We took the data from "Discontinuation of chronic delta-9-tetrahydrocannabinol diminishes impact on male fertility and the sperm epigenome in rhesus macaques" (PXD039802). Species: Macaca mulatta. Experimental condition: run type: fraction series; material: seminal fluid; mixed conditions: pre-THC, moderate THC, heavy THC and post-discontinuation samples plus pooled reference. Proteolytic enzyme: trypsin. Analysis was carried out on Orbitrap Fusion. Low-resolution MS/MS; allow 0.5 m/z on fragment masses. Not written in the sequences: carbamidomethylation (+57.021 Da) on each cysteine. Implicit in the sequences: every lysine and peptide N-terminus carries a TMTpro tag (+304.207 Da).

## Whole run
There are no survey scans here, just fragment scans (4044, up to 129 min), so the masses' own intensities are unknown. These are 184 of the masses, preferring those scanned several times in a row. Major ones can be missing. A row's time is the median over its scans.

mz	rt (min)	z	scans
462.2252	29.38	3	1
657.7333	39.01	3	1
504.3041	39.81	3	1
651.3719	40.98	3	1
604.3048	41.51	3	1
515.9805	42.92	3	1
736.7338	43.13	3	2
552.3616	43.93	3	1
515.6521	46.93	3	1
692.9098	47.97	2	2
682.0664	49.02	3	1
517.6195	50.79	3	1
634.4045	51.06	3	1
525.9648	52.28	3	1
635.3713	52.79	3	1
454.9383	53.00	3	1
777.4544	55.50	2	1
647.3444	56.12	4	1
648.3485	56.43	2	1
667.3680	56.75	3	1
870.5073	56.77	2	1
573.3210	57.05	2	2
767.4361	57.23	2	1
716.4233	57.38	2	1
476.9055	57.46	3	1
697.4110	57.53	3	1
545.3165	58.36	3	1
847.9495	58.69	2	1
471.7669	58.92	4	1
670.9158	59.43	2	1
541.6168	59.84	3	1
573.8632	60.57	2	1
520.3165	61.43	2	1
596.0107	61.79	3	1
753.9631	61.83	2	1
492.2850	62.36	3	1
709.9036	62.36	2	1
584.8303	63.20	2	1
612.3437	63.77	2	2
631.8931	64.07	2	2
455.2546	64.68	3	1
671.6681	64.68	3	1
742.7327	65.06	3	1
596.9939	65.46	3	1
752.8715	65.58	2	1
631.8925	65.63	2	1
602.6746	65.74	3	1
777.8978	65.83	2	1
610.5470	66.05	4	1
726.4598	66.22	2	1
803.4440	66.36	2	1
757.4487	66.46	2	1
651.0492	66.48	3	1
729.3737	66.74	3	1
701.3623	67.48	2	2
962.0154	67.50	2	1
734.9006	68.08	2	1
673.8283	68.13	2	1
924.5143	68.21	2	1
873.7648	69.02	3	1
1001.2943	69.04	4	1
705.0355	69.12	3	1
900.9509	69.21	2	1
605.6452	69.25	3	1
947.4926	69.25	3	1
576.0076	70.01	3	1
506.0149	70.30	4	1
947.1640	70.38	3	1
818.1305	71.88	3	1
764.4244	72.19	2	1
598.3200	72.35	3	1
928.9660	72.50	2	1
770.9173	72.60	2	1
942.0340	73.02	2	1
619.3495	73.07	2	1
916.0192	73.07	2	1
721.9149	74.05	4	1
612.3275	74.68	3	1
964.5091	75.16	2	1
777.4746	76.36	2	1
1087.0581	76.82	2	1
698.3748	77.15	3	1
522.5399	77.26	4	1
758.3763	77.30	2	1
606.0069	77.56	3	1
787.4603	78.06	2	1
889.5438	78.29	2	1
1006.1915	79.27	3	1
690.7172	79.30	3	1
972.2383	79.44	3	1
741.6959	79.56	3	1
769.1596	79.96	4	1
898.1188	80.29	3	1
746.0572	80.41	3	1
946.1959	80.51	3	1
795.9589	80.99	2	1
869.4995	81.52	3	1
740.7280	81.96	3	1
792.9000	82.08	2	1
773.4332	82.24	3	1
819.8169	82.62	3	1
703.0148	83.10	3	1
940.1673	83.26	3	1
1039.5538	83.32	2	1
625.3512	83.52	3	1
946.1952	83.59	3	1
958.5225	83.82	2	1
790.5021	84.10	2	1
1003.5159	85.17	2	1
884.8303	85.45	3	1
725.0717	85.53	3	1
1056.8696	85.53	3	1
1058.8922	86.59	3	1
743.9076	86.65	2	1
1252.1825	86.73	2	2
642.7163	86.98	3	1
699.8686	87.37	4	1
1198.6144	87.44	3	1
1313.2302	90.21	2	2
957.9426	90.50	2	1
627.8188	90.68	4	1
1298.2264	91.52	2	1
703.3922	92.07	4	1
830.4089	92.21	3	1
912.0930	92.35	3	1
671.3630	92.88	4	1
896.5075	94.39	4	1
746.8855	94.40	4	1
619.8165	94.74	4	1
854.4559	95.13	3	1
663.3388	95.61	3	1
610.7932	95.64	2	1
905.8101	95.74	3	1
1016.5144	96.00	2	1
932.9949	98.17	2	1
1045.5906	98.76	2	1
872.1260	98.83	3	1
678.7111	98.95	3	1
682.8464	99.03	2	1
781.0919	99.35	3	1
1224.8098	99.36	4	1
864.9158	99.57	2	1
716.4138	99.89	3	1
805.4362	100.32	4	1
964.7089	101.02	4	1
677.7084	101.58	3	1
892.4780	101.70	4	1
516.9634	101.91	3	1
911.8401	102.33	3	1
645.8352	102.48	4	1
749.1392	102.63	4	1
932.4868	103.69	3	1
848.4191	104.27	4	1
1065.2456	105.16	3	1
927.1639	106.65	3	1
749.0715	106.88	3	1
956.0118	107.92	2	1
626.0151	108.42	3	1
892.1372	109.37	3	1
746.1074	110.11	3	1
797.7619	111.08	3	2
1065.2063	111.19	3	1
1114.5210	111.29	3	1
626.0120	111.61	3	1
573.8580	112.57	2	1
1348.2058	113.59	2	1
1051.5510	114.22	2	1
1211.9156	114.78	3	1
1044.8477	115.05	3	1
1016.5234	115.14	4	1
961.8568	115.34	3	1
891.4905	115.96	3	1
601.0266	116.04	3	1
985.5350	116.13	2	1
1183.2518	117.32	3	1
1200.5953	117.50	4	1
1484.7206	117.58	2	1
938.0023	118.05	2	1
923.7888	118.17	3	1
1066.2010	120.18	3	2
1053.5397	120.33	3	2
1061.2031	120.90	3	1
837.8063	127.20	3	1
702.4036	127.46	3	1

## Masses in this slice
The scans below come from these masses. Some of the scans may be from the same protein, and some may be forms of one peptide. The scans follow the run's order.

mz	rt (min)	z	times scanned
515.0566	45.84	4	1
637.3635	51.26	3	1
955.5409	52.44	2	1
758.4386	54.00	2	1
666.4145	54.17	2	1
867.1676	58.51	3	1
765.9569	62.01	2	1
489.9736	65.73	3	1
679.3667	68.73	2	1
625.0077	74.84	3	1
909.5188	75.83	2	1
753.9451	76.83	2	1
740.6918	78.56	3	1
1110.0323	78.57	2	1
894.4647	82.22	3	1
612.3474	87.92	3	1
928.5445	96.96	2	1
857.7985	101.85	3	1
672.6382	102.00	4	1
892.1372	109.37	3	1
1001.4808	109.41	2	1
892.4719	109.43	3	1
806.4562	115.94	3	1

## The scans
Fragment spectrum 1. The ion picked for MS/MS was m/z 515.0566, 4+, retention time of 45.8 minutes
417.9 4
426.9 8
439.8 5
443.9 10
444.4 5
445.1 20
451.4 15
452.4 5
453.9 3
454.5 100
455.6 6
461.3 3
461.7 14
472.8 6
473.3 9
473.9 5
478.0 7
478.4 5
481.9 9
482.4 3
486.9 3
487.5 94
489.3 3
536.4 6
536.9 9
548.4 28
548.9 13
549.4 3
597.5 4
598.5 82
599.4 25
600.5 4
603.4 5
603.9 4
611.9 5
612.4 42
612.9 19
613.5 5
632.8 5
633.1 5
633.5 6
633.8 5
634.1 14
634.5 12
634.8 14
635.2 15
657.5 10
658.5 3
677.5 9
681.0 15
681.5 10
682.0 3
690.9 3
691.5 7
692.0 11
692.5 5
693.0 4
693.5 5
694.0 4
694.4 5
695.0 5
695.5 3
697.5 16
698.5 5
Suggested sequence: KDNEQHVFK
Reliability: secure, 99%
From: Complement C2 (C2, F6YJW2)
Peaks accounted for:
417.9 4 ?
426.9 8 ?
439.8 5 ?
443.9 10 ?
444.4 5 ?
445.1 20 ?
451.4 15 y1
452.4 5 y1 isotope
453.9 3 ?
454.5 100 b6+++
455.6 6 ?
461.3 3 ?
461.7 14 ?
472.8 6 ?
473.3 9 ?
473.9 5 ?
478.0 7 ?
478.4 5 ?
481.9 9 y5++
482.4 3 ?
486.9 3 ?
487.5 94 b7+++
489.3 3 ?
536.4 6 ?
536.9 9 ?
548.4 28 b4++
548.9 13 ?
549.4 3 ?
597.5 4 ?
598.5 82 y2
599.4 25 y2 isotope
600.5 4 ?
603.4 5 ?
603.9 4 ?
611.9 5 ?
612.4 42 b5++
612.9 19 ?
613.5 5 ?
632.8 5 ?
633.1 5 ?
633.5 6 ?
633.8 5 ?
634.1 14 ?
634.5 12 ?
634.8 14 ?
635.2 15 ?
657.5 10 ?
658.5 3 ?
677.5 9 ?
681.0 15 b6++
681.5 10 ?
682.0 3 ?
690.9 3 ?
691.5 7 ?
692.0 11 ?
692.5 5 ?
693.0 4 ?
693.5 5 ?
694.0 4 ?
694.4 5 ?
695.0 5 ?
695.5 3 ?
697.5 16 y3
698.5 5 y3 isotope

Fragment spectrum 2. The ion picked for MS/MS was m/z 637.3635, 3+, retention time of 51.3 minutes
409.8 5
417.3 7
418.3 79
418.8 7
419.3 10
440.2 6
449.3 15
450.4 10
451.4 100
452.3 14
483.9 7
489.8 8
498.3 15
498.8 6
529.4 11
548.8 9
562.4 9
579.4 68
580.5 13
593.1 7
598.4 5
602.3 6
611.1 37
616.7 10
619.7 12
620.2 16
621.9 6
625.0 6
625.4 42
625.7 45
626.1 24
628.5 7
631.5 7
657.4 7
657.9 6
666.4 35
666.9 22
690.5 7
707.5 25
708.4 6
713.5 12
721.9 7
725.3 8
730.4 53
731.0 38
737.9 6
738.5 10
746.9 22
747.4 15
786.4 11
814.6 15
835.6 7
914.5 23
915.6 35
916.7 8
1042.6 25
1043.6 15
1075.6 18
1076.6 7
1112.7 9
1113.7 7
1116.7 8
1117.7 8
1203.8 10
Suggested sequence: LPPTTTCQQQK
Reliability: secure, 99%
From: Complement C2 (C2, F6YJW2)
Peaks accounted for:
409.8 5 ?
417.3 7 ?
418.3 79 b1
418.8 7 ?
419.3 10 ?
440.2 6 ?
449.3 15 b6-H2O++
450.4 10 ?
451.4 100 y1
452.3 14 y1 isotope
483.9 7 ?
489.8 8 ?
498.3 15 y5++
498.8 6 ?
529.4 11 b7-H2O++
548.8 9 y6++
562.4 9 y2-NH3
579.4 68 y2
580.5 13 y2 isotope
593.1 7 ?
598.4 5 ?
602.3 6 b8++
611.1 37 ?
616.7 10 ?
619.7 12 ?
620.2 16 ?
621.9 6 ?
625.0 6 ?
625.4 42 ?
625.7 45 ?
626.1 24 ?
628.5 7 ?
631.5 7 ?
657.4 7 b9-H2O++
657.9 6 ?
666.4 35 b9++
666.9 22 ?
690.5 7 y3-NH3
707.5 25 y3
708.4 6 y3 isotope
713.5 12 b4
721.9 7 ?
725.3 8 ?
730.4 53 b10++
731.0 38 ?
737.9 6 y10-H2O++
738.5 10 ?
746.9 22 y10++
747.4 15 ?
786.4 11 ?
814.6 15 b5
835.6 7 y4
914.5 23 ?
915.6 35 b6
916.7 8 b6 isotope
1042.6 25 ?
1043.6 15 ?
1075.6 18 b7
1076.6 7 b7 isotope
1112.7 9 ?
1113.7 7 ?
1116.7 8 ?
1117.7 8 ?
1203.8 10 b8

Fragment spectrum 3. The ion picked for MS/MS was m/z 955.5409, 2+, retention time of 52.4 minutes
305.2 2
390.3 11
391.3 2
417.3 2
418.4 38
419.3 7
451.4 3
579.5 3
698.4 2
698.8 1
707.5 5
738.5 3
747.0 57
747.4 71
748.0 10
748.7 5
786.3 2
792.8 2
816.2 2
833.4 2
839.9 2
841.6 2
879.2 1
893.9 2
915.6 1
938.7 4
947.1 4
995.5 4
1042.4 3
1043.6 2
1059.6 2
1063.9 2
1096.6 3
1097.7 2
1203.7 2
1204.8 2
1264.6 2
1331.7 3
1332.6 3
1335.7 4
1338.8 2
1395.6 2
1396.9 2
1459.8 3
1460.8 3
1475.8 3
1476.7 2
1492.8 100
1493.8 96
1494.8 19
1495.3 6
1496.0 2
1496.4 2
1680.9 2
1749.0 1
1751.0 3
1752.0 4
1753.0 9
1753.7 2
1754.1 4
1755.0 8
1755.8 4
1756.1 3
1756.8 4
The same neutral mass as scan 2, in a different charge state. The peaks in common include that scan's b1, b6, b8, y1, y2, y3 and y10++.
Suggested sequence: LPPTTTCQQQK
Reliability: secure, 99%
From: Complement C2 (C2, F6YJW2)
Peaks accounted for:
305.2 2 ?
390.3 11 a1
391.3 2 ?
417.3 2 ?
418.4 38 b1
419.3 7 b1 isotope
451.4 3 y1
579.5 3 y2
698.4 2 ?
698.8 1 ?
707.5 5 y3
738.5 3 ?
747.0 57 y10++
747.4 71 ?
748.0 10 ?
748.7 5 ?
786.3 2 ?
792.8 2 ?
816.2 2 ?
833.4 2 ?
839.9 2 ?
841.6 2 ?
879.2 1 ?
893.9 2 ?
915.6 1 b6
938.7 4 ?
947.1 4 ?
995.5 4 y5
1042.4 3 ?
1043.6 2 ?
1059.6 2 ?
1063.9 2 ?
1096.6 3 y6
1097.7 2 y6 isotope
1203.7 2 b8
1204.8 2 ?
1264.6 2 ?
1331.7 3 b9
1332.6 3 ?
1335.7 4 ?
1338.8 2 ?
1395.6 2 ?
1396.9 2 ?
1459.8 3 b10
1460.8 3 b10 isotope
1475.8 3 y10-NH3
1476.7 2 y10-NH3 isotope
1492.8 100 y10
1493.8 96 y10 isotope
1494.8 19 ?
1495.3 6 ?
1496.0 2 ?
1496.4 2 ?
1680.9 2 ?
1749.0 1 ?
1751.0 3 ?
1752.0 4 ?
1753.0 9 ?
1753.7 2 ?
1754.1 4 ?
1755.0 8 ?
1755.8 4 ?
1756.1 3 ?
1756.8 4 ?

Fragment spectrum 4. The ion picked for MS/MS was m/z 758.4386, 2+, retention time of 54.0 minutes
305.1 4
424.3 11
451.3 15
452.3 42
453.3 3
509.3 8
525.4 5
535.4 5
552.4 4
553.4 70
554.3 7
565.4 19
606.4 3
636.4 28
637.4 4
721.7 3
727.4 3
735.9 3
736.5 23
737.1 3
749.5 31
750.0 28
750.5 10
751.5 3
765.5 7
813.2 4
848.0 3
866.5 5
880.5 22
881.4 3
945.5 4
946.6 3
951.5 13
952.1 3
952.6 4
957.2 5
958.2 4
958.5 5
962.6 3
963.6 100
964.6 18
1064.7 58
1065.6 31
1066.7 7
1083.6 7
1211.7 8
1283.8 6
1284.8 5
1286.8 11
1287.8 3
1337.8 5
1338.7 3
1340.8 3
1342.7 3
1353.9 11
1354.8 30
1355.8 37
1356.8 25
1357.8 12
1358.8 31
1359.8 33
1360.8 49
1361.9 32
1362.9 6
Suggested sequence: FTPTEANK
Reliability: secure, 99%
From: Complement component C9 (C9, F7GRY2)
Peaks accounted for:
305.1 4 ?
424.3 11 a1
451.3 15 y1
452.3 42 b1
453.3 3 b1 isotope
509.3 8 ?
525.4 5 a2
535.4 5 b2-H2O
552.4 4 ?
553.4 70 b2
554.3 7 b2 isotope
565.4 19 y2
606.4 3 ?
636.4 28 y3
637.4 4 y3 isotope
721.7 3 ?
727.4 3 ?
735.9 3 ?
736.5 23 ?
737.1 3 ?
749.5 31 prec-H2O++
750.0 28 ?
750.5 10 ?
751.5 3 b4
765.5 7 y4
813.2 4 ?
848.0 3 ?
866.5 5 y5
880.5 22 b5
881.4 3 b5 isotope
945.5 4 y6-H2O
946.6 3 ?
951.5 13 b6
952.1 3 ?
952.6 4 ?
957.2 5 ?
958.2 4 ?
958.5 5 ?
962.6 3 ?
963.6 100 y6
964.6 18 y6 isotope
1064.7 58 y7
1065.6 31 ?
1066.7 7 ?
1083.6 7 ?
1211.7 8 ?
1283.8 6 ?
1284.8 5 ?
1286.8 11 ?
1287.8 3 ?
1337.8 5 ?
1338.7 3 ?
1340.8 3 ?
1342.7 3 ?
1353.9 11 ?
1354.8 30 ?
1355.8 37 ?
1356.8 25 ?
1357.8 12 ?
1358.8 31 ?
1359.8 33 ?
1360.8 49 ?
1361.9 32 ?
1362.9 6 ?

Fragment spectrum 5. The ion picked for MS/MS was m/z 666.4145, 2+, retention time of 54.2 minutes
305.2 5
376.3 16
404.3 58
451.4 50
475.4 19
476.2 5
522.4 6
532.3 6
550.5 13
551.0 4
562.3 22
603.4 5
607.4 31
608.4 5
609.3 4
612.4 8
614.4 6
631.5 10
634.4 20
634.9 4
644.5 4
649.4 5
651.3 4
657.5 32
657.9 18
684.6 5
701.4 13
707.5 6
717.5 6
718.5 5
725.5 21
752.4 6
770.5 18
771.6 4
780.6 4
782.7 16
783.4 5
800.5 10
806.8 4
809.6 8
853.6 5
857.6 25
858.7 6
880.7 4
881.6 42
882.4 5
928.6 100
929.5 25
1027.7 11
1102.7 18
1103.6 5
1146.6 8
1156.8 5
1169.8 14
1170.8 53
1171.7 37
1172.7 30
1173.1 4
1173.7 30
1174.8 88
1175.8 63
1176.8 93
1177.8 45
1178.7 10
Suggested sequence: VASYGVK
Reliability: secure, 99%
From: Complement C2 (C2, F6YJW2)
Peaks accounted for:
305.2 5 ?
376.3 16 a1
404.3 58 b1
451.4 50 y1
475.4 19 b2
476.2 5 b2 isotope
522.4 6 ?
532.3 6 y2-H2O
550.5 13 y2
551.0 4 ?
562.3 22 b3
603.4 5 ?
607.4 31 y3
608.4 5 y3 isotope
609.3 4 ?
612.4 8 ?
614.4 6 ?
631.5 10 ?
634.4 20 ?
634.9 4 ?
644.5 4 ?
649.4 5 ?
651.3 4 ?
657.5 32 prec-H2O++
657.9 18 ?
684.6 5 ?
701.4 13 ?
707.5 6 b4-H2O
717.5 6 ?
718.5 5 ?
725.5 21 b4
752.4 6 ?
770.5 18 y4
771.6 4 y4 isotope
780.6 4 ?
782.7 16 ?
783.4 5 ?
800.5 10 ?
806.8 4 ?
809.6 8 ?
853.6 5 a6
857.6 25 y5
858.7 6 y5 isotope
880.7 4 ?
881.6 42 b6
882.4 5 b6 isotope
928.6 100 y6
929.5 25 y6 isotope
1027.7 11 ?
1102.7 18 ?
1103.6 5 ?
1146.6 8 ?
1156.8 5 ?
1169.8 14 ?
1170.8 53 ?
1171.7 37 ?
1172.7 30 ?
1173.1 4 ?
1173.7 30 ?
1174.8 88 ?
1175.8 63 ?
1176.8 93 ?
1177.8 45 ?
1178.7 10 ?

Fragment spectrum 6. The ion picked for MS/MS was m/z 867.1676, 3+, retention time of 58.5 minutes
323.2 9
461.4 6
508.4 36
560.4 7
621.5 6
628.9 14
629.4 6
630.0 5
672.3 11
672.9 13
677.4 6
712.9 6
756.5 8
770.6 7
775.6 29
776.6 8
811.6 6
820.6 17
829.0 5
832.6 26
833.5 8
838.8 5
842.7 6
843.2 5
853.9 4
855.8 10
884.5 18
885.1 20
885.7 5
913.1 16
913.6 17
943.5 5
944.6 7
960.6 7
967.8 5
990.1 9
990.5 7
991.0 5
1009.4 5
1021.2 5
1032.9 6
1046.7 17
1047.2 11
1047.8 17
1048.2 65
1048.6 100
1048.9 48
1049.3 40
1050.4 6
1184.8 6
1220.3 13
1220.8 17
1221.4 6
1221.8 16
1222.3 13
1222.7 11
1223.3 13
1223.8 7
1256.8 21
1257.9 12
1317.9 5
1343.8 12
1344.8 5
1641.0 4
Suggested sequence: RVPLTQQEPASQQGPGLGK
Reliability: secure, 99%
From: Hormone-sensitive lipase (LIPE, F7EWI0)
Peaks accounted for:
323.2 9 ?
461.4 6 b1
508.4 36 y2
560.4 7 b2
621.5 6 y3
628.9 14 b8++
629.4 6 ?
630.0 5 ?
672.3 11 y11++
672.9 13 ?
677.4 6 b9++
712.9 6 b10++
756.5 8 b11++
770.6 7 b4
775.6 29 y5
776.6 8 y5 isotope
811.6 6 b12-H2O++
820.6 17 b12++
829.0 5 ?
832.6 26 y6
833.5 8 y6 isotope
838.8 5 ?
842.7 6 ?
843.2 5 ?
853.9 4 ?
855.8 10 ?
884.5 18 b13++
885.1 20 ?
885.7 5 ?
913.1 16 b14++
913.6 17 ?
943.5 5 ?
944.6 7 ?
960.6 7 y7
967.8 5 ?
990.1 9 b16++
990.5 7 ?
991.0 5 ?
1009.4 5 ?
1021.2 5 ?
1032.9 6 ?
1046.7 17 b17++
1047.2 11 ?
1047.8 17 ?
1048.2 65 ?
1048.6 100 ?
1048.9 48 ?
1049.3 40 ?
1050.4 6 ?
1184.8 6 ?
1220.3 13 ?
1220.8 17 ?
1221.4 6 ?
1221.8 16 ?
1222.3 13 ?
1222.7 11 ?
1223.3 13 ?
1223.8 7 ?
1256.8 21 b8
1257.9 12 b8 isotope
1317.9 5 ?
1343.8 12 y11
1344.8 5 y11 isotope
1641.0 4 ?

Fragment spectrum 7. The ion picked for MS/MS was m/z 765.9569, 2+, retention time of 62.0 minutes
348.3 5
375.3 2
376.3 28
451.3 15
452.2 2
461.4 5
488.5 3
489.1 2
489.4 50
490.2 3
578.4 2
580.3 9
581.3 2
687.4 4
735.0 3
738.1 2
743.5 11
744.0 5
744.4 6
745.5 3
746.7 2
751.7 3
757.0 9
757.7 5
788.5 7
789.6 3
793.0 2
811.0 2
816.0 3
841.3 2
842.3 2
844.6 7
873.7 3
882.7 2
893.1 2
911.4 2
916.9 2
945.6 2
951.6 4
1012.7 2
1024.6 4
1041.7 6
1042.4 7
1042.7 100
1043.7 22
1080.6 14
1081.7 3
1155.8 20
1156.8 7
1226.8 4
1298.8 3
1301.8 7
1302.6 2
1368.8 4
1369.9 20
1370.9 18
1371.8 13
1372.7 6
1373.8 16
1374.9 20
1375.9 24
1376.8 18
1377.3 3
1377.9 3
Suggested sequence: ALPTTYEK
Reliability: secure, 99%
From: Complement component C9 (C9, F7GRY2)
Peaks accounted for:
348.3 5 a1
375.3 2 ?
376.3 28 b1
451.3 15 y1
452.2 2 y1 isotope
461.4 5 a2
488.5 3 ?
489.1 2 ?
489.4 50 b2
490.2 3 ?
578.4 2 y7++
580.3 9 y2
581.3 2 y2 isotope
687.4 4 b4
735.0 3 ?
738.1 2 ?
743.5 11 y3
744.0 5 ?
744.4 6 ?
745.5 3 ?
746.7 2 ?
751.7 3 ?
757.0 9 prec-H2O++
757.7 5 ?
788.5 7 b5
789.6 3 b5 isotope
793.0 2 ?
811.0 2 ?
816.0 3 ?
841.3 2 ?
842.3 2 ?
844.6 7 y4
873.7 3 ?
882.7 2 ?
893.1 2 ?
911.4 2 ?
916.9 2 ?
945.6 2 y5
951.6 4 b6
1012.7 2 ?
1024.6 4 y6-H2O
1041.7 6 ?
1042.4 7 ?
1042.7 100 y6
1043.7 22 y6 isotope
1080.6 14 b7
1081.7 3 b7 isotope
1155.8 20 y7
1156.8 7 y7 isotope
1226.8 4 ?
1298.8 3 ?
1301.8 7 ?
1302.6 2 ?
1368.8 4 ?
1369.9 20 ?
1370.9 18 ?
1371.8 13 ?
1372.7 6 ?
1373.8 16 ?
1374.9 20 ?
1375.9 24 ?
1376.8 18 ?
1377.3 3 ?
1377.9 3 ?

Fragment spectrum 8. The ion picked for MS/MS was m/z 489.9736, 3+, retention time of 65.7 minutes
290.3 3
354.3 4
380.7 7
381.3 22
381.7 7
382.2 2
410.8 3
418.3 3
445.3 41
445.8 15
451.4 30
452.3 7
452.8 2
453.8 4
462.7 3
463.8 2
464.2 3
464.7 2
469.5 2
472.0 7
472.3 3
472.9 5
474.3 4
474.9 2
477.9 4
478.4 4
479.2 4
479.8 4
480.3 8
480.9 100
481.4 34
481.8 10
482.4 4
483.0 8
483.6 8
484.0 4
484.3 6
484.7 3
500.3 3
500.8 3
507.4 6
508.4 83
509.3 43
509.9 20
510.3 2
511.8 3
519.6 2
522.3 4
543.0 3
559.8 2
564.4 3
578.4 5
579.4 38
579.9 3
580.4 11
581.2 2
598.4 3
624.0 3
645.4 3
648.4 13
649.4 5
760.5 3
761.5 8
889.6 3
Suggested sequence: LTELQAGK
Reliability: probable, 90%
Peaks accounted for:
290.3 3 ?
354.3 4 y4++
380.7 7 ?
381.3 22 b4++
381.7 7 ?
382.2 2 ?
410.8 3 y5++
418.3 3 b1
445.3 41 b5++
445.8 15 ?
451.4 30 y1
452.3 7 y1 isotope
452.8 2 ?
453.8 4 ?
462.7 3 ?
463.8 2 ?
464.2 3 ?
464.7 2 ?
469.5 2 ?
472.0 7 ?
472.3 3 ?
472.9 5 ?
474.3 4 ?
474.9 2 ?
477.9 4 ?
478.4 4 ?
479.2 4 ?
479.8 4 ?
480.3 8 ?
480.9 100 b6++
481.4 34 ?
481.8 10 ?
482.4 4 ?
483.0 8 ?
483.6 8 ?
484.0 4 ?
484.3 6 ?
484.7 3 ?
500.3 3 ?
500.8 3 ?
507.4 6 ?
508.4 83 y2
509.3 43 ?
509.9 20 ?
510.3 2 ?
511.8 3 ?
519.6 2 ?
522.3 4 ?
543.0 3 ?
559.8 2 ?
564.4 3 ?
578.4 5 ?
579.4 38 y3
579.9 3 ?
580.4 11 ?
581.2 2 ?
598.4 3 ?
624.0 3 ?
645.4 3 ?
648.4 13 b3
649.4 5 b3 isotope
760.5 3 ?
761.5 8 b4
889.6 3 b5

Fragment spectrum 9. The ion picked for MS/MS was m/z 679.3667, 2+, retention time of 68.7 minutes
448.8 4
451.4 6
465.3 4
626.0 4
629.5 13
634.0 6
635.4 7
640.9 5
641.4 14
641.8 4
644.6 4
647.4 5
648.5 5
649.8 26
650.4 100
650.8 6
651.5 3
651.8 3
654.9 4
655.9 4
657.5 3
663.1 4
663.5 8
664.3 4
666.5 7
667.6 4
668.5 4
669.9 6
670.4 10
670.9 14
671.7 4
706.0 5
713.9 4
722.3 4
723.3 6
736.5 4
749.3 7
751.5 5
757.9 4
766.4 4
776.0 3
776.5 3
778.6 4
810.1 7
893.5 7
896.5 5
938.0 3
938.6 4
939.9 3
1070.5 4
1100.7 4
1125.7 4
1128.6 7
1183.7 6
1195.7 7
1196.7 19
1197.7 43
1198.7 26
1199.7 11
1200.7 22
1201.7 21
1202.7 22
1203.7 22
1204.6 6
Suggested sequence: CGINFSSLR
Reliability: probable, 90%
From: Solute carrier family 15 member 2 (SLC15A2, Q6WFZ7)
Peaks accounted for:
448.8 4 ?
451.4 6 ?
465.3 4 b1
626.0 4 ?
629.5 13 ?
634.0 6 ?
635.4 7 b3
640.9 5 ?
641.4 14 ?
641.8 4 ?
644.6 4 ?
647.4 5 ?
648.5 5 ?
649.8 26 ?
650.4 100 ?
650.8 6 ?
651.5 3 ?
651.8 3 ?
654.9 4 ?
655.9 4 ?
657.5 3 ?
663.1 4 ?
663.5 8 ?
664.3 4 ?
666.5 7 ?
667.6 4 ?
668.5 4 ?
669.9 6 ?
670.4 10 prec-H2O++
670.9 14 ?
671.7 4 ?
706.0 5 ?
713.9 4 ?
722.3 4 ?
723.3 6 ?
736.5 4 ?
749.3 7 b4
751.5 5 ?
757.9 4 ?
766.4 4 ?
776.0 3 ?
776.5 3 ?
778.6 4 ?
810.1 7 ?
893.5 7 y8
896.5 5 b5
938.0 3 ?
938.6 4 ?
939.9 3 ?
1070.5 4 b7
1100.7 4 ?
1125.7 4 ?
1128.6 7 ?
1183.7 6 b8
1195.7 7 ?
1196.7 19 ?
1197.7 43 ?
1198.7 26 ?
1199.7 11 ?
1200.7 22 ?
1201.7 21 ?
1202.7 22 ?
1203.7 22 ?
1204.6 6 ?

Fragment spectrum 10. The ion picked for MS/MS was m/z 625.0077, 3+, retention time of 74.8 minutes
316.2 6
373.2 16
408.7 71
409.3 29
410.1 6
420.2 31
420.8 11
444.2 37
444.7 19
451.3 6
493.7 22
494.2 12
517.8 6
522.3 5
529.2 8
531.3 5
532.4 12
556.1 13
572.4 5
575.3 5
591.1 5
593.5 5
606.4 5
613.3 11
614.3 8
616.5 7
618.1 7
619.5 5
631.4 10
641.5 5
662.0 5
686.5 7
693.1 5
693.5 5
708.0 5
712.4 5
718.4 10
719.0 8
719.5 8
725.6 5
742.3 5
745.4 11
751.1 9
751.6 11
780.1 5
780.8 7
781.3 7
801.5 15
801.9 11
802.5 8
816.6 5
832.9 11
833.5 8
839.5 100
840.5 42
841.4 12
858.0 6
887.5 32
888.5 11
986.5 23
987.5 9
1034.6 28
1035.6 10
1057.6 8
Suggested sequence: GLGVNAAFPEGFHPR
Reliability: secure, 99%
From: Hormone-sensitive lipase (LIPE, F7EWI0)
Peaks accounted for:
316.2 6 ?
373.2 16 b5++
408.7 71 b6++
409.3 29 y3
410.1 6 ?
420.2 31 y7++
420.8 11 ?
444.2 37 b7++
444.7 19 ?
451.3 6 ?
493.7 22 y8++
494.2 12 ?
517.8 6 b8++
522.3 5 ?
529.2 8 y9++
531.3 5 ?
532.4 12 b3
556.1 13 ?
572.4 5 ?
575.3 5 ?
591.1 5 ?
593.5 5 ?
606.4 5 ?
613.3 11 y5
614.3 8 ?
616.5 7 ?
618.1 7 ?
619.5 5 ?
631.4 10 b4
641.5 5 ?
662.0 5 ?
686.5 7 ?
693.1 5 ?
693.5 5 ?
708.0 5 ?
712.4 5 ?
718.4 10 ?
719.0 8 ?
719.5 8 ?
725.6 5 ?
742.3 5 y6
745.4 11 b5
751.1 9 ?
751.6 11 ?
780.1 5 ?
780.8 7 ?
781.3 7 ?
801.5 15 b13++
801.9 11 ?
802.5 8 ?
816.6 5 b6
832.9 11 ?
833.5 8 ?
839.5 100 y7
840.5 42 y7 isotope
841.4 12 ?
858.0 6 ?
887.5 32 b7
888.5 11 b7 isotope
986.5 23 y8
987.5 9 y8 isotope
1034.6 28 b8
1035.6 10 b8 isotope
1057.6 8 y9

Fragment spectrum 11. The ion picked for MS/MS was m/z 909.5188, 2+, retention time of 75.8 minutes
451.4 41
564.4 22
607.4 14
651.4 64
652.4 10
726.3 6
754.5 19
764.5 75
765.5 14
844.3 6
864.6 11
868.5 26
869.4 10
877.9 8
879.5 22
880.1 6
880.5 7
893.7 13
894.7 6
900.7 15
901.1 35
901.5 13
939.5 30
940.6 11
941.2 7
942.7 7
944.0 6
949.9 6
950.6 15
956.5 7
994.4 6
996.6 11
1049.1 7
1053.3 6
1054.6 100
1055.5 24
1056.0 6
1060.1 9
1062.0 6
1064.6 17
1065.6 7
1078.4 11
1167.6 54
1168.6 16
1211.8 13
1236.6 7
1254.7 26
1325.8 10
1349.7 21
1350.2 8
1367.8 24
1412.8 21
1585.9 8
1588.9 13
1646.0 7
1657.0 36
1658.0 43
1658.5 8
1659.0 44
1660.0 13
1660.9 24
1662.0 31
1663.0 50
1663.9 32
Suggested sequence: TSNFNADISLK
Reliability: secure, 99%
From: Complement component C9 (C9, F7GRY2)
Peaks accounted for:
451.4 41 y1
564.4 22 y2
607.4 14 b3
651.4 64 y3
652.4 10 y3 isotope
726.3 6 a4
754.5 19 b4
764.5 75 y4
765.5 14 y4 isotope
844.3 6 ?
864.6 11 ?
868.5 26 b5
869.4 10 b5 isotope
877.9 8 ?
879.5 22 y5
880.1 6 ?
880.5 7 ?
893.7 13 ?
894.7 6 ?
900.7 15 prec-H2O++
901.1 35 ?
901.5 13 ?
939.5 30 b6
940.6 11 b6 isotope
941.2 7 ?
942.7 7 ?
944.0 6 ?
949.9 6 ?
950.6 15 y6
956.5 7 ?
994.4 6 ?
996.6 11 ?
1049.1 7 ?
1053.3 6 ?
1054.6 100 b7
1055.5 24 b7 isotope
1056.0 6 ?
1060.1 9 ?
1062.0 6 ?
1064.6 17 y7
1065.6 7 y7 isotope
1078.4 11 ?
1167.6 54 b8
1168.6 16 b8 isotope
1211.8 13 y8
1236.6 7 b9-H2O
1254.7 26 b9
1325.8 10 y9
1349.7 21 b10-H2O
1350.2 8 ?
1367.8 24 b10
1412.8 21 y10
1585.9 8 ?
1588.9 13 ?
1646.0 7 ?
1657.0 36 ?
1658.0 43 ?
1658.5 8 ?
1659.0 44 ?
1660.0 13 ?
1660.9 24 ?
1662.0 31 ?
1663.0 50 ?
1663.9 32 ?

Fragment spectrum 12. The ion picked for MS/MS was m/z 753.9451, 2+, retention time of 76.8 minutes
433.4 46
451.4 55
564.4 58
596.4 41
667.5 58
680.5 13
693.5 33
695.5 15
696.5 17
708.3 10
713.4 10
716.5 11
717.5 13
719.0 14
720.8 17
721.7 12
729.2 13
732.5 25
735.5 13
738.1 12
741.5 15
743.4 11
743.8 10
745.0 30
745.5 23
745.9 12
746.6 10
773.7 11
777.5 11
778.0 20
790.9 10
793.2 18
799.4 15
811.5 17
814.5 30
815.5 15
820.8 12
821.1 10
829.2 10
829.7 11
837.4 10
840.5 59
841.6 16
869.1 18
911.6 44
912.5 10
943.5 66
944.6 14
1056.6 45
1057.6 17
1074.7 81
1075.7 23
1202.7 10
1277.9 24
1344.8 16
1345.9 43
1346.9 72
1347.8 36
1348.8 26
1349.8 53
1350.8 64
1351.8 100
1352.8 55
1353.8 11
Suggested sequence: QYAFELK
Reliability: secure, 99%
From: Complement component C9 (C9, F7GRY2)
Peaks accounted for:
433.4 46 b1
451.4 55 y1
564.4 58 y2
596.4 41 b2
667.5 58 b3
680.5 13 ?
693.5 33 y3
695.5 15 ?
696.5 17 ?
708.3 10 ?
713.4 10 ?
716.5 11 ?
717.5 13 ?
719.0 14 ?
720.8 17 ?
721.7 12 ?
729.2 13 ?
732.5 25 ?
735.5 13 ?
738.1 12 ?
741.5 15 ?
743.4 11 ?
743.8 10 ?
745.0 30 prec-H2O++
745.5 23 ?
745.9 12 ?
746.6 10 ?
773.7 11 ?
777.5 11 ?
778.0 20 ?
790.9 10 ?
793.2 18 ?
799.4 15 ?
811.5 17 ?
814.5 30 b4
815.5 15 b4 isotope
820.8 12 ?
821.1 10 ?
829.2 10 ?
829.7 11 ?
837.4 10 ?
840.5 59 y4
841.6 16 y4 isotope
869.1 18 ?
911.6 44 y5
912.5 10 y5 isotope
943.5 66 b5
944.6 14 b5 isotope
1056.6 45 b6
1057.6 17 ?
1074.7 81 y6
1075.7 23 y6 isotope
1202.7 10 ?
1277.9 24 ?
1344.8 16 ?
1345.9 43 ?
1346.9 72 ?
1347.8 36 ?
1348.8 26 ?
1349.8 53 ?
1350.8 64 ?
1351.8 100 ?
1352.8 55 ?
1353.8 11 ?

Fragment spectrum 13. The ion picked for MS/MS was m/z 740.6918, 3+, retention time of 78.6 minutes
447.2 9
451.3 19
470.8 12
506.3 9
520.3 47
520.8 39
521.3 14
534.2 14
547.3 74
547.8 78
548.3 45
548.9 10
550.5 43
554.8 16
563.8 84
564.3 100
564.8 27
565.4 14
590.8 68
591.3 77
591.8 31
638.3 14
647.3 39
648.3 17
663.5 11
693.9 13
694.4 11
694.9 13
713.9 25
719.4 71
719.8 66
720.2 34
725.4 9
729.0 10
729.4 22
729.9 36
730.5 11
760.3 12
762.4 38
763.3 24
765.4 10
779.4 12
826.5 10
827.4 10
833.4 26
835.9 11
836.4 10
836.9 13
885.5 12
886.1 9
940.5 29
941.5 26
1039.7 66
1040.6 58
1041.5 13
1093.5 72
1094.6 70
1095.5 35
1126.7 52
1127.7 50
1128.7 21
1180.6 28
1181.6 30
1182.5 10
Suggested sequence: FLCTGGVSPYADPNTCR via the M+1 peak
Reliability: secure, 99%
From: Complement C2 (C2, F6YJW2)
Peaks accounted for:
447.2 9 ?
451.3 19 ?
470.8 12 ?
506.3 9 ?
520.3 47 ?
520.8 39 ?
521.3 14 ?
534.2 14 ?
547.3 74 y9++
547.8 78 ?
548.3 45 ?
548.9 10 ?
550.5 43 y4
554.8 16 b8-H2O++
563.8 84 b8++
564.3 100 ?
564.8 27 ?
565.4 14 ?
590.8 68 y10++
591.3 77 ?
591.8 31 ?
638.3 14 ?
647.3 39 y5
648.3 17 y5 isotope
663.5 11 ?
693.9 13 b10++
694.4 11 ?
694.9 13 ?
713.9 25 ?
719.4 71 ?
719.8 66 ?
720.2 34 ?
725.4 9 b3
729.0 10 ?
729.4 22 b11++
729.9 36 ?
730.5 11 ?
760.3 12 ?
762.4 38 y6
763.3 24 y6 isotope
765.4 10 ?
779.4 12 ?
826.5 10 b4
827.4 10 ?
833.4 26 y7
835.9 11 ?
836.4 10 ?
836.9 13 ?
885.5 12 ?
886.1 9 ?
940.5 29 b6
941.5 26 ?
1039.7 66 b7
1040.6 58 ?
1041.5 13 ?
1093.5 72 y9
1094.6 70 ?
1095.5 35 ?
1126.7 52 b8
1127.7 50 ?
1128.7 21 ?
1180.6 28 y10
1181.6 30 ?
1182.5 10 ?

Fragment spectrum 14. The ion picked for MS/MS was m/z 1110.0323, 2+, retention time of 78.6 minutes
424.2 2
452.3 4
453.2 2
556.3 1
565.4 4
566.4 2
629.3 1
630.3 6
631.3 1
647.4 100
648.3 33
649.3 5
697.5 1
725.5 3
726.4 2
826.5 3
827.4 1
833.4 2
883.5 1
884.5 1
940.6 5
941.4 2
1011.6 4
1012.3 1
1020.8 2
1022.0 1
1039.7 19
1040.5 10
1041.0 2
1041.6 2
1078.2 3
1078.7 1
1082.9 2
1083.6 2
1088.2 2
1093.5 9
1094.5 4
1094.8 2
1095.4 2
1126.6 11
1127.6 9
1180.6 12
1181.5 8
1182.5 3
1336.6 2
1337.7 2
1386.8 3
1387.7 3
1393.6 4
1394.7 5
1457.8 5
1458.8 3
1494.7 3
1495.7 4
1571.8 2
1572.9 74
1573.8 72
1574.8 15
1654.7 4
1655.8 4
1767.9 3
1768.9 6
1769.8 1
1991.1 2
Suggested sequence: FLCTGGVSPYADPNTCR
Reliability: secure, 99%
From: Complement C2 (C2, F6YJW2)
Peaks accounted for:
424.2 2 ?
452.3 4 b1
453.2 2 b1 isotope
556.3 1 ?
565.4 4 b2
566.4 2 b2 isotope
629.3 1 ?
630.3 6 y5-NH3
631.3 1 y5-NH3 isotope
647.4 100 y5
648.3 33 y5 isotope
649.3 5 ?
697.5 1 a3
725.5 3 b3
726.4 2 b3 isotope
826.5 3 b4
827.4 1 b4 isotope
833.4 2 y7
883.5 1 b5
884.5 1 ?
940.6 5 b6
941.4 2 b6 isotope
1011.6 4 a7
1012.3 1 ?
1020.8 2 ?
1022.0 1 ?
1039.7 19 b7
1040.5 10 b7 isotope
1041.0 2 ?
1041.6 2 ?
1078.2 3 ?
1078.7 1 ?
1082.9 2 ?
1083.6 2 ?
1088.2 2 ?
1093.5 9 y9
1094.5 4 y9 isotope
1094.8 2 ?
1095.4 2 ?
1126.6 11 b8
1127.6 9 b8 isotope
1180.6 12 y10
1181.5 8 y10 isotope
1182.5 3 ?
1336.6 2 ?
1337.7 2 ?
1386.8 3 b10
1387.7 3 b10 isotope
1393.6 4 y13
1394.7 5 ?
1457.8 5 b11
1458.8 3 b11 isotope
1494.7 3 y14
1495.7 4 ?
1571.8 2 ?
1572.9 74 b12
1573.8 72 b12 isotope
1574.8 15 ?
1654.7 4 y15
1655.8 4 y15 isotope
1767.9 3 y16
1768.9 6 ?
1769.8 1 ?
1991.1 2 ?

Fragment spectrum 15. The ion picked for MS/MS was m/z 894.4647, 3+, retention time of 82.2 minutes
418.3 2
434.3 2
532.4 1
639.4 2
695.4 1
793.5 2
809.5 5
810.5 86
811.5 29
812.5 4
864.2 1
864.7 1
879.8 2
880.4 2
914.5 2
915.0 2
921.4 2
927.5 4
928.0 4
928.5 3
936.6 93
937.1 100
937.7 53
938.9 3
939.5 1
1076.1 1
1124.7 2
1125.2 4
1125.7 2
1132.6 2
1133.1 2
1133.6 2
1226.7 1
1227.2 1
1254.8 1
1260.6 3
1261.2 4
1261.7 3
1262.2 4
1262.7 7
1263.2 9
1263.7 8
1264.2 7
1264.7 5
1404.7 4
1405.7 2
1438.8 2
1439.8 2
Suggested sequence: LNYDPTIRPICLPCTEGTTR
Reliability: probable, 90%
From: Complement C2 (C2, F6YJW2)
Peaks accounted for:
418.3 2 b1
434.3 2 y4
532.4 1 ?
639.4 2 ?
695.4 1 ?
793.5 2 ?
809.5 5 ?
810.5 86 b4
811.5 29 b4 isotope
812.5 4 ?
864.2 1 ?
864.7 1 ?
879.8 2 ?
880.4 2 ?
914.5 2 ?
915.0 2 ?
921.4 2 y8
927.5 4 y16-H2O++
928.0 4 ?
928.5 3 ?
936.6 93 y16++
937.1 100 ?
937.7 53 ?
938.9 3 ?
939.5 1 ?
1076.1 1 ?
1124.7 2 b16++
1125.2 4 ?
1125.7 2 ?
1132.6 2 ?
1133.1 2 ?
1133.6 2 ?
1226.7 1 ?
1227.2 1 ?
1254.8 1 ?
1260.6 3 b8-NH3
1261.2 4 ?
1261.7 3 ?
1262.2 4 ?
1262.7 7 ?
1263.2 9 ?
1263.7 8 ?
1264.2 7 ?
1264.7 5 ?
1404.7 4 y12
1405.7 2 y12 isotope
1438.8 2 ?
1439.8 2 ?

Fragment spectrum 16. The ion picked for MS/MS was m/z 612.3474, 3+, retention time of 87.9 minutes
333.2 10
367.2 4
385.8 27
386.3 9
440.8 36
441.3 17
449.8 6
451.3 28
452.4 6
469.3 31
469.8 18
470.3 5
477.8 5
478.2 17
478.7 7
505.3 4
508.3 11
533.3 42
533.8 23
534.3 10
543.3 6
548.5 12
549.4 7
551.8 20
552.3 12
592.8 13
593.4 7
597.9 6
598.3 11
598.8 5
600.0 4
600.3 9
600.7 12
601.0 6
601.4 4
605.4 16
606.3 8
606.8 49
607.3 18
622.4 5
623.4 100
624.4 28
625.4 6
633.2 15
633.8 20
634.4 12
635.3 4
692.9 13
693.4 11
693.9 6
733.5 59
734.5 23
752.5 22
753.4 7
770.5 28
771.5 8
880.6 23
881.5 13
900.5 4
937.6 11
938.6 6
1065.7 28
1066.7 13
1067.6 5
Suggested sequence: SIEVFGQFN[Deamidated]GK
Reliability: secure, 98%
From: Complement component C9 (C9, F7GRY2)
Peaks accounted for:
333.2 10 ?
367.2 4 ?
385.8 27 y4++
386.3 9 ?
440.8 36 b5++
441.3 17 ?
449.8 6 y5++
451.3 28 y1
452.4 6 y1 isotope
469.3 31 b6++
469.8 18 ?
470.3 5 ?
477.8 5 ?
478.2 17 y6++
478.7 7 ?
505.3 4 b2
508.3 11 y2
533.3 42 b7++
533.8 23 ?
534.3 10 ?
543.3 6 ?
548.5 12 ?
549.4 7 ?
551.8 20 y7++
552.3 12 ?
592.8 13 ?
593.4 7 ?
597.9 6 b8-H2O++
598.3 11 ?
598.8 5 ?
600.0 4 ?
600.3 9 ?
600.7 12 ?
601.0 6 ?
601.4 4 ?
605.4 16 y3-H2O
606.3 8 ?
606.8 49 b8++
607.3 18 ?
622.4 5 ?
623.4 100 y3
624.4 28 y3 isotope
625.4 6 ?
633.2 15 ?
633.8 20 ?
634.4 12 ?
635.3 4 ?
692.9 13 b10++
693.4 11 ?
693.9 6 ?
733.5 59 b4
734.5 23 b4 isotope
752.5 22 y4-H2O
753.4 7 ?
770.5 28 y4
771.5 8 y4 isotope
880.6 23 b5
881.5 13 b5 isotope
900.5 4 ?
937.6 11 b6
938.6 6 b6 isotope
1065.7 28 b7
1066.7 13 b7 isotope
1067.6 5 ?

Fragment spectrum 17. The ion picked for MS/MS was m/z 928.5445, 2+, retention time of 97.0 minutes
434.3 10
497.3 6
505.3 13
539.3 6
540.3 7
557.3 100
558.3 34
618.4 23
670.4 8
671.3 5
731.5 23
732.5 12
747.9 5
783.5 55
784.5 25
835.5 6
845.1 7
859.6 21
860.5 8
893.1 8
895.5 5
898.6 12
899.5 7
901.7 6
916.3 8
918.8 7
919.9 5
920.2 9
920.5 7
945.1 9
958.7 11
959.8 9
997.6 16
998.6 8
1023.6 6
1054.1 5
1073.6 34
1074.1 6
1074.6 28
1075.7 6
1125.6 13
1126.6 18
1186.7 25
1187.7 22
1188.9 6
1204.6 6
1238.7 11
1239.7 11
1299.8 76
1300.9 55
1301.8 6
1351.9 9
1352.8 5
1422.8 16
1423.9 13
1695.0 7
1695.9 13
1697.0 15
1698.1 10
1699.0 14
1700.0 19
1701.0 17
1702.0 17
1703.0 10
Suggested sequence: EALLQVDLLPPSTR
Reliability: secure, 99%
From: Contactin-associated protein-like 4 (LOC100429145, A0A5F8ARJ0)
Peaks accounted for:
434.3 10 b1
497.3 6 ?
505.3 13 b2
539.3 6 y5-H2O
540.3 7 y5-NH3
557.3 100 y5
558.3 34 y5 isotope
618.4 23 b3
670.4 8 y6
671.3 5 ?
731.5 23 b4
732.5 12 b4 isotope
747.9 5 ?
783.5 55 y7
784.5 25 y7 isotope
835.5 6 ?
845.1 7 ?
859.6 21 b5
860.5 8 b5 isotope
893.1 8 ?
895.5 5 ?
898.6 12 y8
899.5 7 y8 isotope
901.7 6 ?
916.3 8 ?
918.8 7 ?
919.9 5 ?
920.2 9 ?
920.5 7 ?
945.1 9 ?
958.7 11 b6
959.8 9 ?
997.6 16 y9
998.6 8 y9 isotope
1023.6 6 ?
1054.1 5 ?
1073.6 34 b7
1074.1 6 ?
1074.6 28 ?
1075.7 6 ?
1125.6 13 y10
1126.6 18 ?
1186.7 25 b8
1187.7 22 b8 isotope
1188.9 6 ?
1204.6 6 ?
1238.7 11 y11
1239.7 11 ?
1299.8 76 b9
1300.9 55 b9 isotope
1301.8 6 ?
1351.9 9 y12
1352.8 5 y12 isotope
1422.8 16 y13
1423.9 13 y13 isotope
1695.0 7 ?
1695.9 13 ?
1697.0 15 ?
1698.1 10 ?
1699.0 14 ?
1700.0 19 ?
1701.0 17 ?
1702.0 17 ?
1703.0 10 ?

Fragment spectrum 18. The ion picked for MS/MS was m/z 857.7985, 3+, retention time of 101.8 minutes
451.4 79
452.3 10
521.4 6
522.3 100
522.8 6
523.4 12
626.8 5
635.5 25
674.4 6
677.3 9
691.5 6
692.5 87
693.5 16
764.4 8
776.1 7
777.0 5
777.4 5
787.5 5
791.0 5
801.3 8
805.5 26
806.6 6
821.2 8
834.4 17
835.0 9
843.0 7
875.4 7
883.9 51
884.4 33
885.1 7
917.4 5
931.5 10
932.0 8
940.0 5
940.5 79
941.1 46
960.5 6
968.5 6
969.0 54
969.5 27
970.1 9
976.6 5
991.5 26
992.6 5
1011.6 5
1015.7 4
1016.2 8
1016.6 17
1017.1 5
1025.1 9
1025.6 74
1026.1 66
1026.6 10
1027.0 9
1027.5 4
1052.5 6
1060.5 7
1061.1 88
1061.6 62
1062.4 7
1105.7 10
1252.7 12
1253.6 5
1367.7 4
Suggested sequence: GCLENINFNGEDVIGLAK
Reliability: secure, 99%
From: Contactin-associated protein-like 4 (LOC100429145, A0A5F8ARJ0)
Peaks accounted for:
451.4 79 y1
452.3 10 y1 isotope
521.4 6 ?
522.3 100 b2 or y2
522.8 6 ?
523.4 12 ?
626.8 5 ?
635.5 25 y3
674.4 6 ?
677.3 9 ?
691.5 6 ?
692.5 87 y4
693.5 16 y4 isotope
764.4 8 b4
776.1 7 ?
777.0 5 ?
777.4 5 ?
787.5 5 y5-H2O
791.0 5 y12++
801.3 8 ?
805.5 26 y5
806.6 6 y5 isotope
821.2 8 ?
834.4 17 b12++
835.0 9 ?
843.0 7 ?
875.4 7 ?
883.9 51 b13++
884.4 33 ?
885.1 7 ?
917.4 5 ?
931.5 10 b14-H2O++
932.0 8 ?
940.0 5 ?
940.5 79 b14++
941.1 46 ?
960.5 6 ?
968.5 6 ?
969.0 54 y15++ or b15++
969.5 27 ?
970.1 9 ?
976.6 5 ?
991.5 26 b6
992.6 5 b6 isotope
1011.6 5 ?
1015.7 4 ?
1016.2 8 ?
1016.6 17 b16-H2O++ or y16-H2O++
1017.1 5 ?
1025.1 9 ?
1025.6 74 y16++ or b16++
1026.1 66 ?
1026.6 10 ?
1027.0 9 ?
1027.5 4 ?
1052.5 6 ?
1060.5 7 ?
1061.1 88 b17++
1061.6 62 ?
1062.4 7 ?
1105.7 10 b7 or y17++
1252.7 12 b8
1253.6 5 b8 isotope
1367.7 4 ?

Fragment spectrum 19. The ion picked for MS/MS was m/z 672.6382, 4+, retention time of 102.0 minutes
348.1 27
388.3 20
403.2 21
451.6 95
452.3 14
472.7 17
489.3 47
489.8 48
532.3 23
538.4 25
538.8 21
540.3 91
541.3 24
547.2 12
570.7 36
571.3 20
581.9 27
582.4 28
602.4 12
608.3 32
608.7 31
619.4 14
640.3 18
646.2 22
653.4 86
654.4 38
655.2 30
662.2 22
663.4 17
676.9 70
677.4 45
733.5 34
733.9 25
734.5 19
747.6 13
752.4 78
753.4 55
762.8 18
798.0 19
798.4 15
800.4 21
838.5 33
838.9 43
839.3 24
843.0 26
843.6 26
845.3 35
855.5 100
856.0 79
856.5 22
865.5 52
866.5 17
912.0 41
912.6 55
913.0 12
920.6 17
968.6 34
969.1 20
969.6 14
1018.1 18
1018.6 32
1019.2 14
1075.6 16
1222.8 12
Suggested sequence: LNSGEDKIEDILVLHLDR
Reliability: secure, 99%
From: Type II inositol 1,4,5-trisphosphate 5-phosphatase (INPP5B, H9FU22)
Peaks accounted for:
348.1 27 ?
388.3 20 ?
403.2 21 y3
451.6 95 ?
452.3 14 ?
472.7 17 ?
489.3 47 ?
489.8 48 y8++
532.3 23 b2
538.4 25 y9-H2O++
538.8 21 ?
540.3 91 y4
541.3 24 y4 isotope
547.2 12 y9++
570.7 36 ?
571.3 20 ?
581.9 27 ?
582.4 28 ?
602.4 12 b3-NH3
608.3 32 ?
608.7 31 ?
619.4 14 b3
640.3 18 ?
646.2 22 ?
653.4 86 y5
654.4 38 y5 isotope
655.2 30 ?
662.2 22 ?
663.4 17 ?
676.9 70 b7++
677.4 45 ?
733.5 34 b8++
733.9 25 ?
734.5 19 ?
747.6 13 ?
752.4 78 y6
753.4 55 ?
762.8 18 b15+++
798.0 19 b9++
798.4 15 ?
800.4 21 ?
838.5 33 ?
838.9 43 b17+++
839.3 24 ?
843.0 26 ?
843.6 26 ?
845.3 35 ?
855.5 100 b10++
856.0 79 ?
856.5 22 ?
865.5 52 y7
866.5 17 y7 isotope
912.0 41 b11++
912.6 55 ?
913.0 12 ?
920.6 17 ?
968.6 34 b12++
969.1 20 ?
969.6 14 ?
1018.1 18 b13++
1018.6 32 ?
1019.2 14 ?
1075.6 16 y9-H2O
1222.8 12 y10

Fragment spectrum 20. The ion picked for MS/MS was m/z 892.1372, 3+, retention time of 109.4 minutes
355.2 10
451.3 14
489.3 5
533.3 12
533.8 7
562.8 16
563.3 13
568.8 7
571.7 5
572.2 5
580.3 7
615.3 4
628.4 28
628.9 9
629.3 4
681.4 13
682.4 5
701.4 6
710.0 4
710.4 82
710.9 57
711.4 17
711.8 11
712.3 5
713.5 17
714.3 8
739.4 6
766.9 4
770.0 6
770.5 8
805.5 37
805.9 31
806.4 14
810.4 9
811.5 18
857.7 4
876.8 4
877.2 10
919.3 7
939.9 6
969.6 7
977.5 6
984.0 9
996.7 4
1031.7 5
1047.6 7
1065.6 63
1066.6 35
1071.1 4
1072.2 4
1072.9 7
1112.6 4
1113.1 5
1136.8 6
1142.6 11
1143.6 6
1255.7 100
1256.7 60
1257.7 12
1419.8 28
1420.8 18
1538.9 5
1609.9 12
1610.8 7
Suggested sequence: TEEFPSFIPWAPSAETEK
Reliability: secure, 99%
From: Ovostatin homolog 2-like (LOC722305, F6TLI5)
Peaks accounted for:
355.2 10 ?
451.3 14 y1
489.3 5 ?
533.3 12 y7++
533.8 7 ?
562.8 16 ?
563.3 13 ?
568.8 7 y8++
571.7 5 ?
572.2 5 ?
580.3 7 y2
615.3 4 ?
628.4 28 b8++
628.9 9 ?
629.3 4 ?
681.4 13 y3
682.4 5 y3 isotope
701.4 6 y10-H2O++
710.0 4 ?
710.4 82 y10++
710.9 57 ?
711.4 17 ?
711.8 11 ?
712.3 5 ?
713.5 17 ?
714.3 8 ?
739.4 6 ?
766.9 4 y11++
770.0 6 b10++
770.5 8 ?
805.5 37 b11++
805.9 31 ?
806.4 14 ?
810.4 9 y4
811.5 18 b4
857.7 4 ?
876.8 4 ?
877.2 10 ?
919.3 7 ?
939.9 6 ?
969.6 7 ?
977.5 6 b6-H2O
984.0 9 ?
996.7 4 ?
1031.7 5 ?
1047.6 7 y7-H2O
1065.6 63 y7
1066.6 35 y7 isotope
1071.1 4 ?
1072.2 4 ?
1072.9 7 ?
1112.6 4 b17++
1113.1 5 ?
1136.8 6 y8
1142.6 11 b7
1143.6 6 b7 isotope
1255.7 100 b8
1256.7 60 b8 isotope
1257.7 12 ?
1419.8 28 y10
1420.8 18 y10 isotope
1538.9 5 b10
1609.9 12 b11
1610.8 7 b11 isotope

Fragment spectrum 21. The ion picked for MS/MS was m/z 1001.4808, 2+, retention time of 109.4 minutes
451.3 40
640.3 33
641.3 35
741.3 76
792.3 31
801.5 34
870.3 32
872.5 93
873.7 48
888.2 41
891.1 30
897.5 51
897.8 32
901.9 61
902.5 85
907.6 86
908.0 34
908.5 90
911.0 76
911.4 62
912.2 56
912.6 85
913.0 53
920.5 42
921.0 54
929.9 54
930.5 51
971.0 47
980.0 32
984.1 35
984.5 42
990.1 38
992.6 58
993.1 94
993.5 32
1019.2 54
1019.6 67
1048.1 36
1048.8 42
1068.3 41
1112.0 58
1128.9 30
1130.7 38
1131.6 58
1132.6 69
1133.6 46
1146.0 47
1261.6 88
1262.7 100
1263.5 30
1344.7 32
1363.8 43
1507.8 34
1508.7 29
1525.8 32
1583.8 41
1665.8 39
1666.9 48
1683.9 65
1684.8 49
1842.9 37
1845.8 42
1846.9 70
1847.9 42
Suggested sequence: GEYFAFLETYGTHY
Reliability: secure, 99%
From: Complement component C9 (C9, F7GRY2)
Peaks accounted for:
451.3 40 ?
640.3 33 y5
641.3 35 ?
741.3 76 y6
792.3 31 ?
801.5 34 b4
870.3 32 y7
872.5 93 b5
873.7 48 b5 isotope
888.2 41 ?
891.1 30 ?
897.5 51 ?
897.8 32 ?
901.9 61 ?
902.5 85 ?
907.6 86 ?
908.0 34 ?
908.5 90 ?
911.0 76 ?
911.4 62 ?
912.2 56 ?
912.6 85 ?
913.0 53 ?
920.5 42 ?
921.0 54 ?
929.9 54 ?
930.5 51 ?
971.0 47 ?
980.0 32 ?
984.1 35 ?
984.5 42 ?
990.1 38 ?
992.6 58 prec-H2O++
993.1 94 ?
993.5 32 ?
1019.2 54 ?
1019.6 67 b6
1048.1 36 ?
1048.8 42 ?
1068.3 41 ?
1112.0 58 ?
1128.9 30 ?
1130.7 38 y9
1131.6 58 ?
1132.6 69 b7
1133.6 46 b7 isotope
1146.0 47 ?
1261.6 88 b8
1262.7 100 ?
1263.5 30 ?
1344.7 32 b9-H2O
1363.8 43 ?
1507.8 34 ?
1508.7 29 ?
1525.8 32 b10
1583.8 41 ?
1665.8 39 ?
1666.9 48 ?
1683.9 65 b12
1684.8 49 b12 isotope
1842.9 37 ?
1845.8 42 ?
1846.9 70 ?
1847.9 42 ?

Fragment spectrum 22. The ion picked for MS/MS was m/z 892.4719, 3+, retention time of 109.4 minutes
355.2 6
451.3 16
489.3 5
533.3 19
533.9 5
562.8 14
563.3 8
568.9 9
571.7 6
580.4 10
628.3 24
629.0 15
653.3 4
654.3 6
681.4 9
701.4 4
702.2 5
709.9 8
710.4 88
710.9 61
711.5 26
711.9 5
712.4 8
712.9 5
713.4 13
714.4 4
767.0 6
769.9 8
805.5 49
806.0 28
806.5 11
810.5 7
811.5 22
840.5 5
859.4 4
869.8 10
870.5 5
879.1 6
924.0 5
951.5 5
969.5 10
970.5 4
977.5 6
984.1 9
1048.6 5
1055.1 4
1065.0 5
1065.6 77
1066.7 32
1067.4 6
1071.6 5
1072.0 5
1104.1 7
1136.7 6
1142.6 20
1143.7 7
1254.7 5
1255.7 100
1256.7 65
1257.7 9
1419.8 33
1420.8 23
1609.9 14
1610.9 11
Suggested sequence: TEEFPSFIPWAPSAETEK via the M+1 peak
Reliability: secure, 99%
From: Ovostatin homolog 2-like (LOC722305, F6TLI5)
Peaks accounted for:
355.2 6 ?
451.3 16 y1
489.3 5 ?
533.3 19 y7++
533.9 5 ?
562.8 14 ?
563.3 8 y2-NH3
568.9 9 y8++
571.7 6 ?
580.4 10 y2
628.3 24 b8++
629.0 15 ?
653.3 4 ?
654.3 6 ?
681.4 9 y3
701.4 4 y10-H2O++
702.2 5 ?
709.9 8 ?
710.4 88 y10++
710.9 61 ?
711.5 26 ?
711.9 5 ?
712.4 8 ?
712.9 5 ?
713.4 13 ?
714.4 4 ?
767.0 6 y11++
769.9 8 b10++
805.5 49 b11++
806.0 28 ?
806.5 11 ?
810.5 7 y4
811.5 22 b4
840.5 5 y12++
859.4 4 ?
869.8 10 ?
870.5 5 ?
879.1 6 ?
924.0 5 ?
951.5 5 y6-NH3
969.5 10 ?
970.5 4 ?
977.5 6 b6-H2O
984.1 9 ?
1048.6 5 ?
1055.1 4 ?
1065.0 5 ?
1065.6 77 y7
1066.7 32 y7 isotope
1067.4 6 ?
1071.6 5 ?
1072.0 5 ?
1104.1 7 ?
1136.7 6 y8
1142.6 20 b7
1143.7 7 b7 isotope
1254.7 5 ?
1255.7 100 b8
1256.7 65 b8 isotope
1257.7 9 ?
1419.8 33 y10
1420.8 23 y10 isotope
1609.9 14 b11
1610.9 11 b11 isotope

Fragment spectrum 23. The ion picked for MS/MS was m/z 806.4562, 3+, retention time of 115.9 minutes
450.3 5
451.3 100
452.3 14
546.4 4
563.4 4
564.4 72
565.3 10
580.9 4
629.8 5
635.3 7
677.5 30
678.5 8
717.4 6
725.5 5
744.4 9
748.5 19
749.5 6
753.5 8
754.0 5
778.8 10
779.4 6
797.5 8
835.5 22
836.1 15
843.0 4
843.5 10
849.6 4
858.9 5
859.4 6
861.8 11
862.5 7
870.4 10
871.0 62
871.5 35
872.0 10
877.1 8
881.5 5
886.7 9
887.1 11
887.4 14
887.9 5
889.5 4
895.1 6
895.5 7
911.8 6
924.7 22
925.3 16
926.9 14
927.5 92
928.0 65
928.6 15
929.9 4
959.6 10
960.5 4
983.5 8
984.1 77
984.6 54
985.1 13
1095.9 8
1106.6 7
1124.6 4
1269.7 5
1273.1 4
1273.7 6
Suggested sequence: NQGILEFYGDDIALLK
Reliability: secure, 99%
From: Complement C2 (C2, F6YJW2)
Peaks accounted for:
450.3 5 ?
451.3 100 y1
452.3 14 y1 isotope
546.4 4 ?
563.4 4 ?
564.4 72 y2
565.3 10 y2 isotope
580.9 4 ?
629.8 5 ?
635.3 7 b8++
677.5 30 y3
678.5 8 y3 isotope
717.4 6 b4
725.5 5 ?
744.4 9 ?
748.5 19 y4
749.5 6 y4 isotope
753.5 8 ?
754.0 5 ?
778.8 10 b11++
779.4 6 ?
797.5 8 ?
835.5 22 b12++
836.1 15 ?
843.0 4 ?
843.5 10 ?
849.6 4 ?
858.9 5 ?
859.4 6 ?
861.8 11 ?
862.5 7 ?
870.4 10 ?
871.0 62 b13++
871.5 35 ?
872.0 10 ?
877.1 8 ?
881.5 5 ?
886.7 9 ?
887.1 11 ?
887.4 14 ?
887.9 5 ?
889.5 4 ?
895.1 6 ?
895.5 7 ?
911.8 6 ?
924.7 22 ?
925.3 16 ?
926.9 14 ?
927.5 92 b14++
928.0 65 ?
928.6 15 ?
929.9 4 ?
959.6 10 b6
960.5 4 b6 isotope
983.5 8 ?
984.1 77 b15++
984.6 54 ?
985.1 13 ?
1095.9 8 ?
1106.6 7 b7
1124.6 4 ?
1269.7 5 b8
1273.1 4 ?
1273.7 6 ?

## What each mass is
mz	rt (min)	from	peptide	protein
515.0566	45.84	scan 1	KDNEQHVFK	Complement C2 (F6YJW2)
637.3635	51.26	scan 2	LPPTTTCQQQK	Complement C2 (F6YJW2)
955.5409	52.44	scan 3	LPPTTTCQQQK	Complement C2 (F6YJW2)
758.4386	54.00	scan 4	FTPTEANK	Complement component C9 (F7GRY2)
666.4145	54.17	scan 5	VASYGVK	Complement C2 (F6YJW2)
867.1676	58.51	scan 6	RVPLTQQEPASQQGPGLGK	LIPE
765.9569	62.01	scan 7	ALPTTYEK	Complement component C9 (F7GRY2)
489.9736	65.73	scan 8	LTELQAGK	-
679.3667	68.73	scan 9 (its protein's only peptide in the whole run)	CGINFSSLR	SLC15A2 (rests on one peptide)
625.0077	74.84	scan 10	GLGVNAAFPEGFHPR	LIPE
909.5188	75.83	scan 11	TSNFNADISLK	Complement component C9 (F7GRY2)
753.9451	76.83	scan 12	QYAFELK	Complement component C9 (F7GRY2)
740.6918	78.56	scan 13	FLCTGGVSPYADPNTCR via the M+1 peak	Complement C2 (F6YJW2)
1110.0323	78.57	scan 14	FLCTGGVSPYADPNTCR	Complement C2 (F6YJW2)
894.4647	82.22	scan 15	LNYDPTIRPICLPCTEGTTR	Complement C2 (F6YJW2)
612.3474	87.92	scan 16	SIEVFGQFN[Deamidated]GK	Complement component C9 (F7GRY2)
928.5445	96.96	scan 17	EALLQVDLLPPSTR	Contactin-associated protein-like 4 (A0A5F8ARJ0)
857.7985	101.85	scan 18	GCLENINFNGEDVIGLAK	Contactin-associated protein-like 4 (A0A5F8ARJ0)
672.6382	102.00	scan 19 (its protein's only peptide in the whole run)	LNSGEDKIEDILVLHLDR	INPP5B (rests on one peptide)
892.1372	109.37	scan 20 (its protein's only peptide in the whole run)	TEEFPSFIPWAPSAETEK	Ovostatin homolog 2-like (F6TLI5) (rests on one peptide)
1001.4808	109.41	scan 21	GEYFAFLETYGTHY	Complement component C9 (F7GRY2)
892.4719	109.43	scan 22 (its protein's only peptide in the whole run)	TEEFPSFIPWAPSAETEK via the M+1 peak	Ovostatin homolog 2-like (F6TLI5) (rests on one peptide)
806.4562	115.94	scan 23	NQGILEFYGDDIALLK	Complement C2 (F6YJW2)

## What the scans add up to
- Scans 1, 2, 3, 5, 13, 14, 15 and 23: 6 peptides of Complement C2 (C2, F6YJW2). These scans cover residues 398-413, 802-808, 948-956, 1087-1106, 1110-1120 and 1181-1197 of its 1265 residues.
- Scans 4, 7, 11, 12, 16 and 21: 6 peptides of Complement component C9 (C9, F7GRY2). These scans cover residues 66-76, 232-250, 327-348 and 437-443 of its 561 residues.
- Scans 6 and 10: 2 peptides of Hormone-sensitive lipase (LIPE, F7EWI0). These scans cover residues 109-127 and 940-954 of its 1072 residues.
- Scans 17 and 18: 2 peptides of Contactin-associated protein-like 4 (LOC100429145, A0A5F8ARJ0). These scans cover residues 331-348 and 891-904 of its 1309 residues.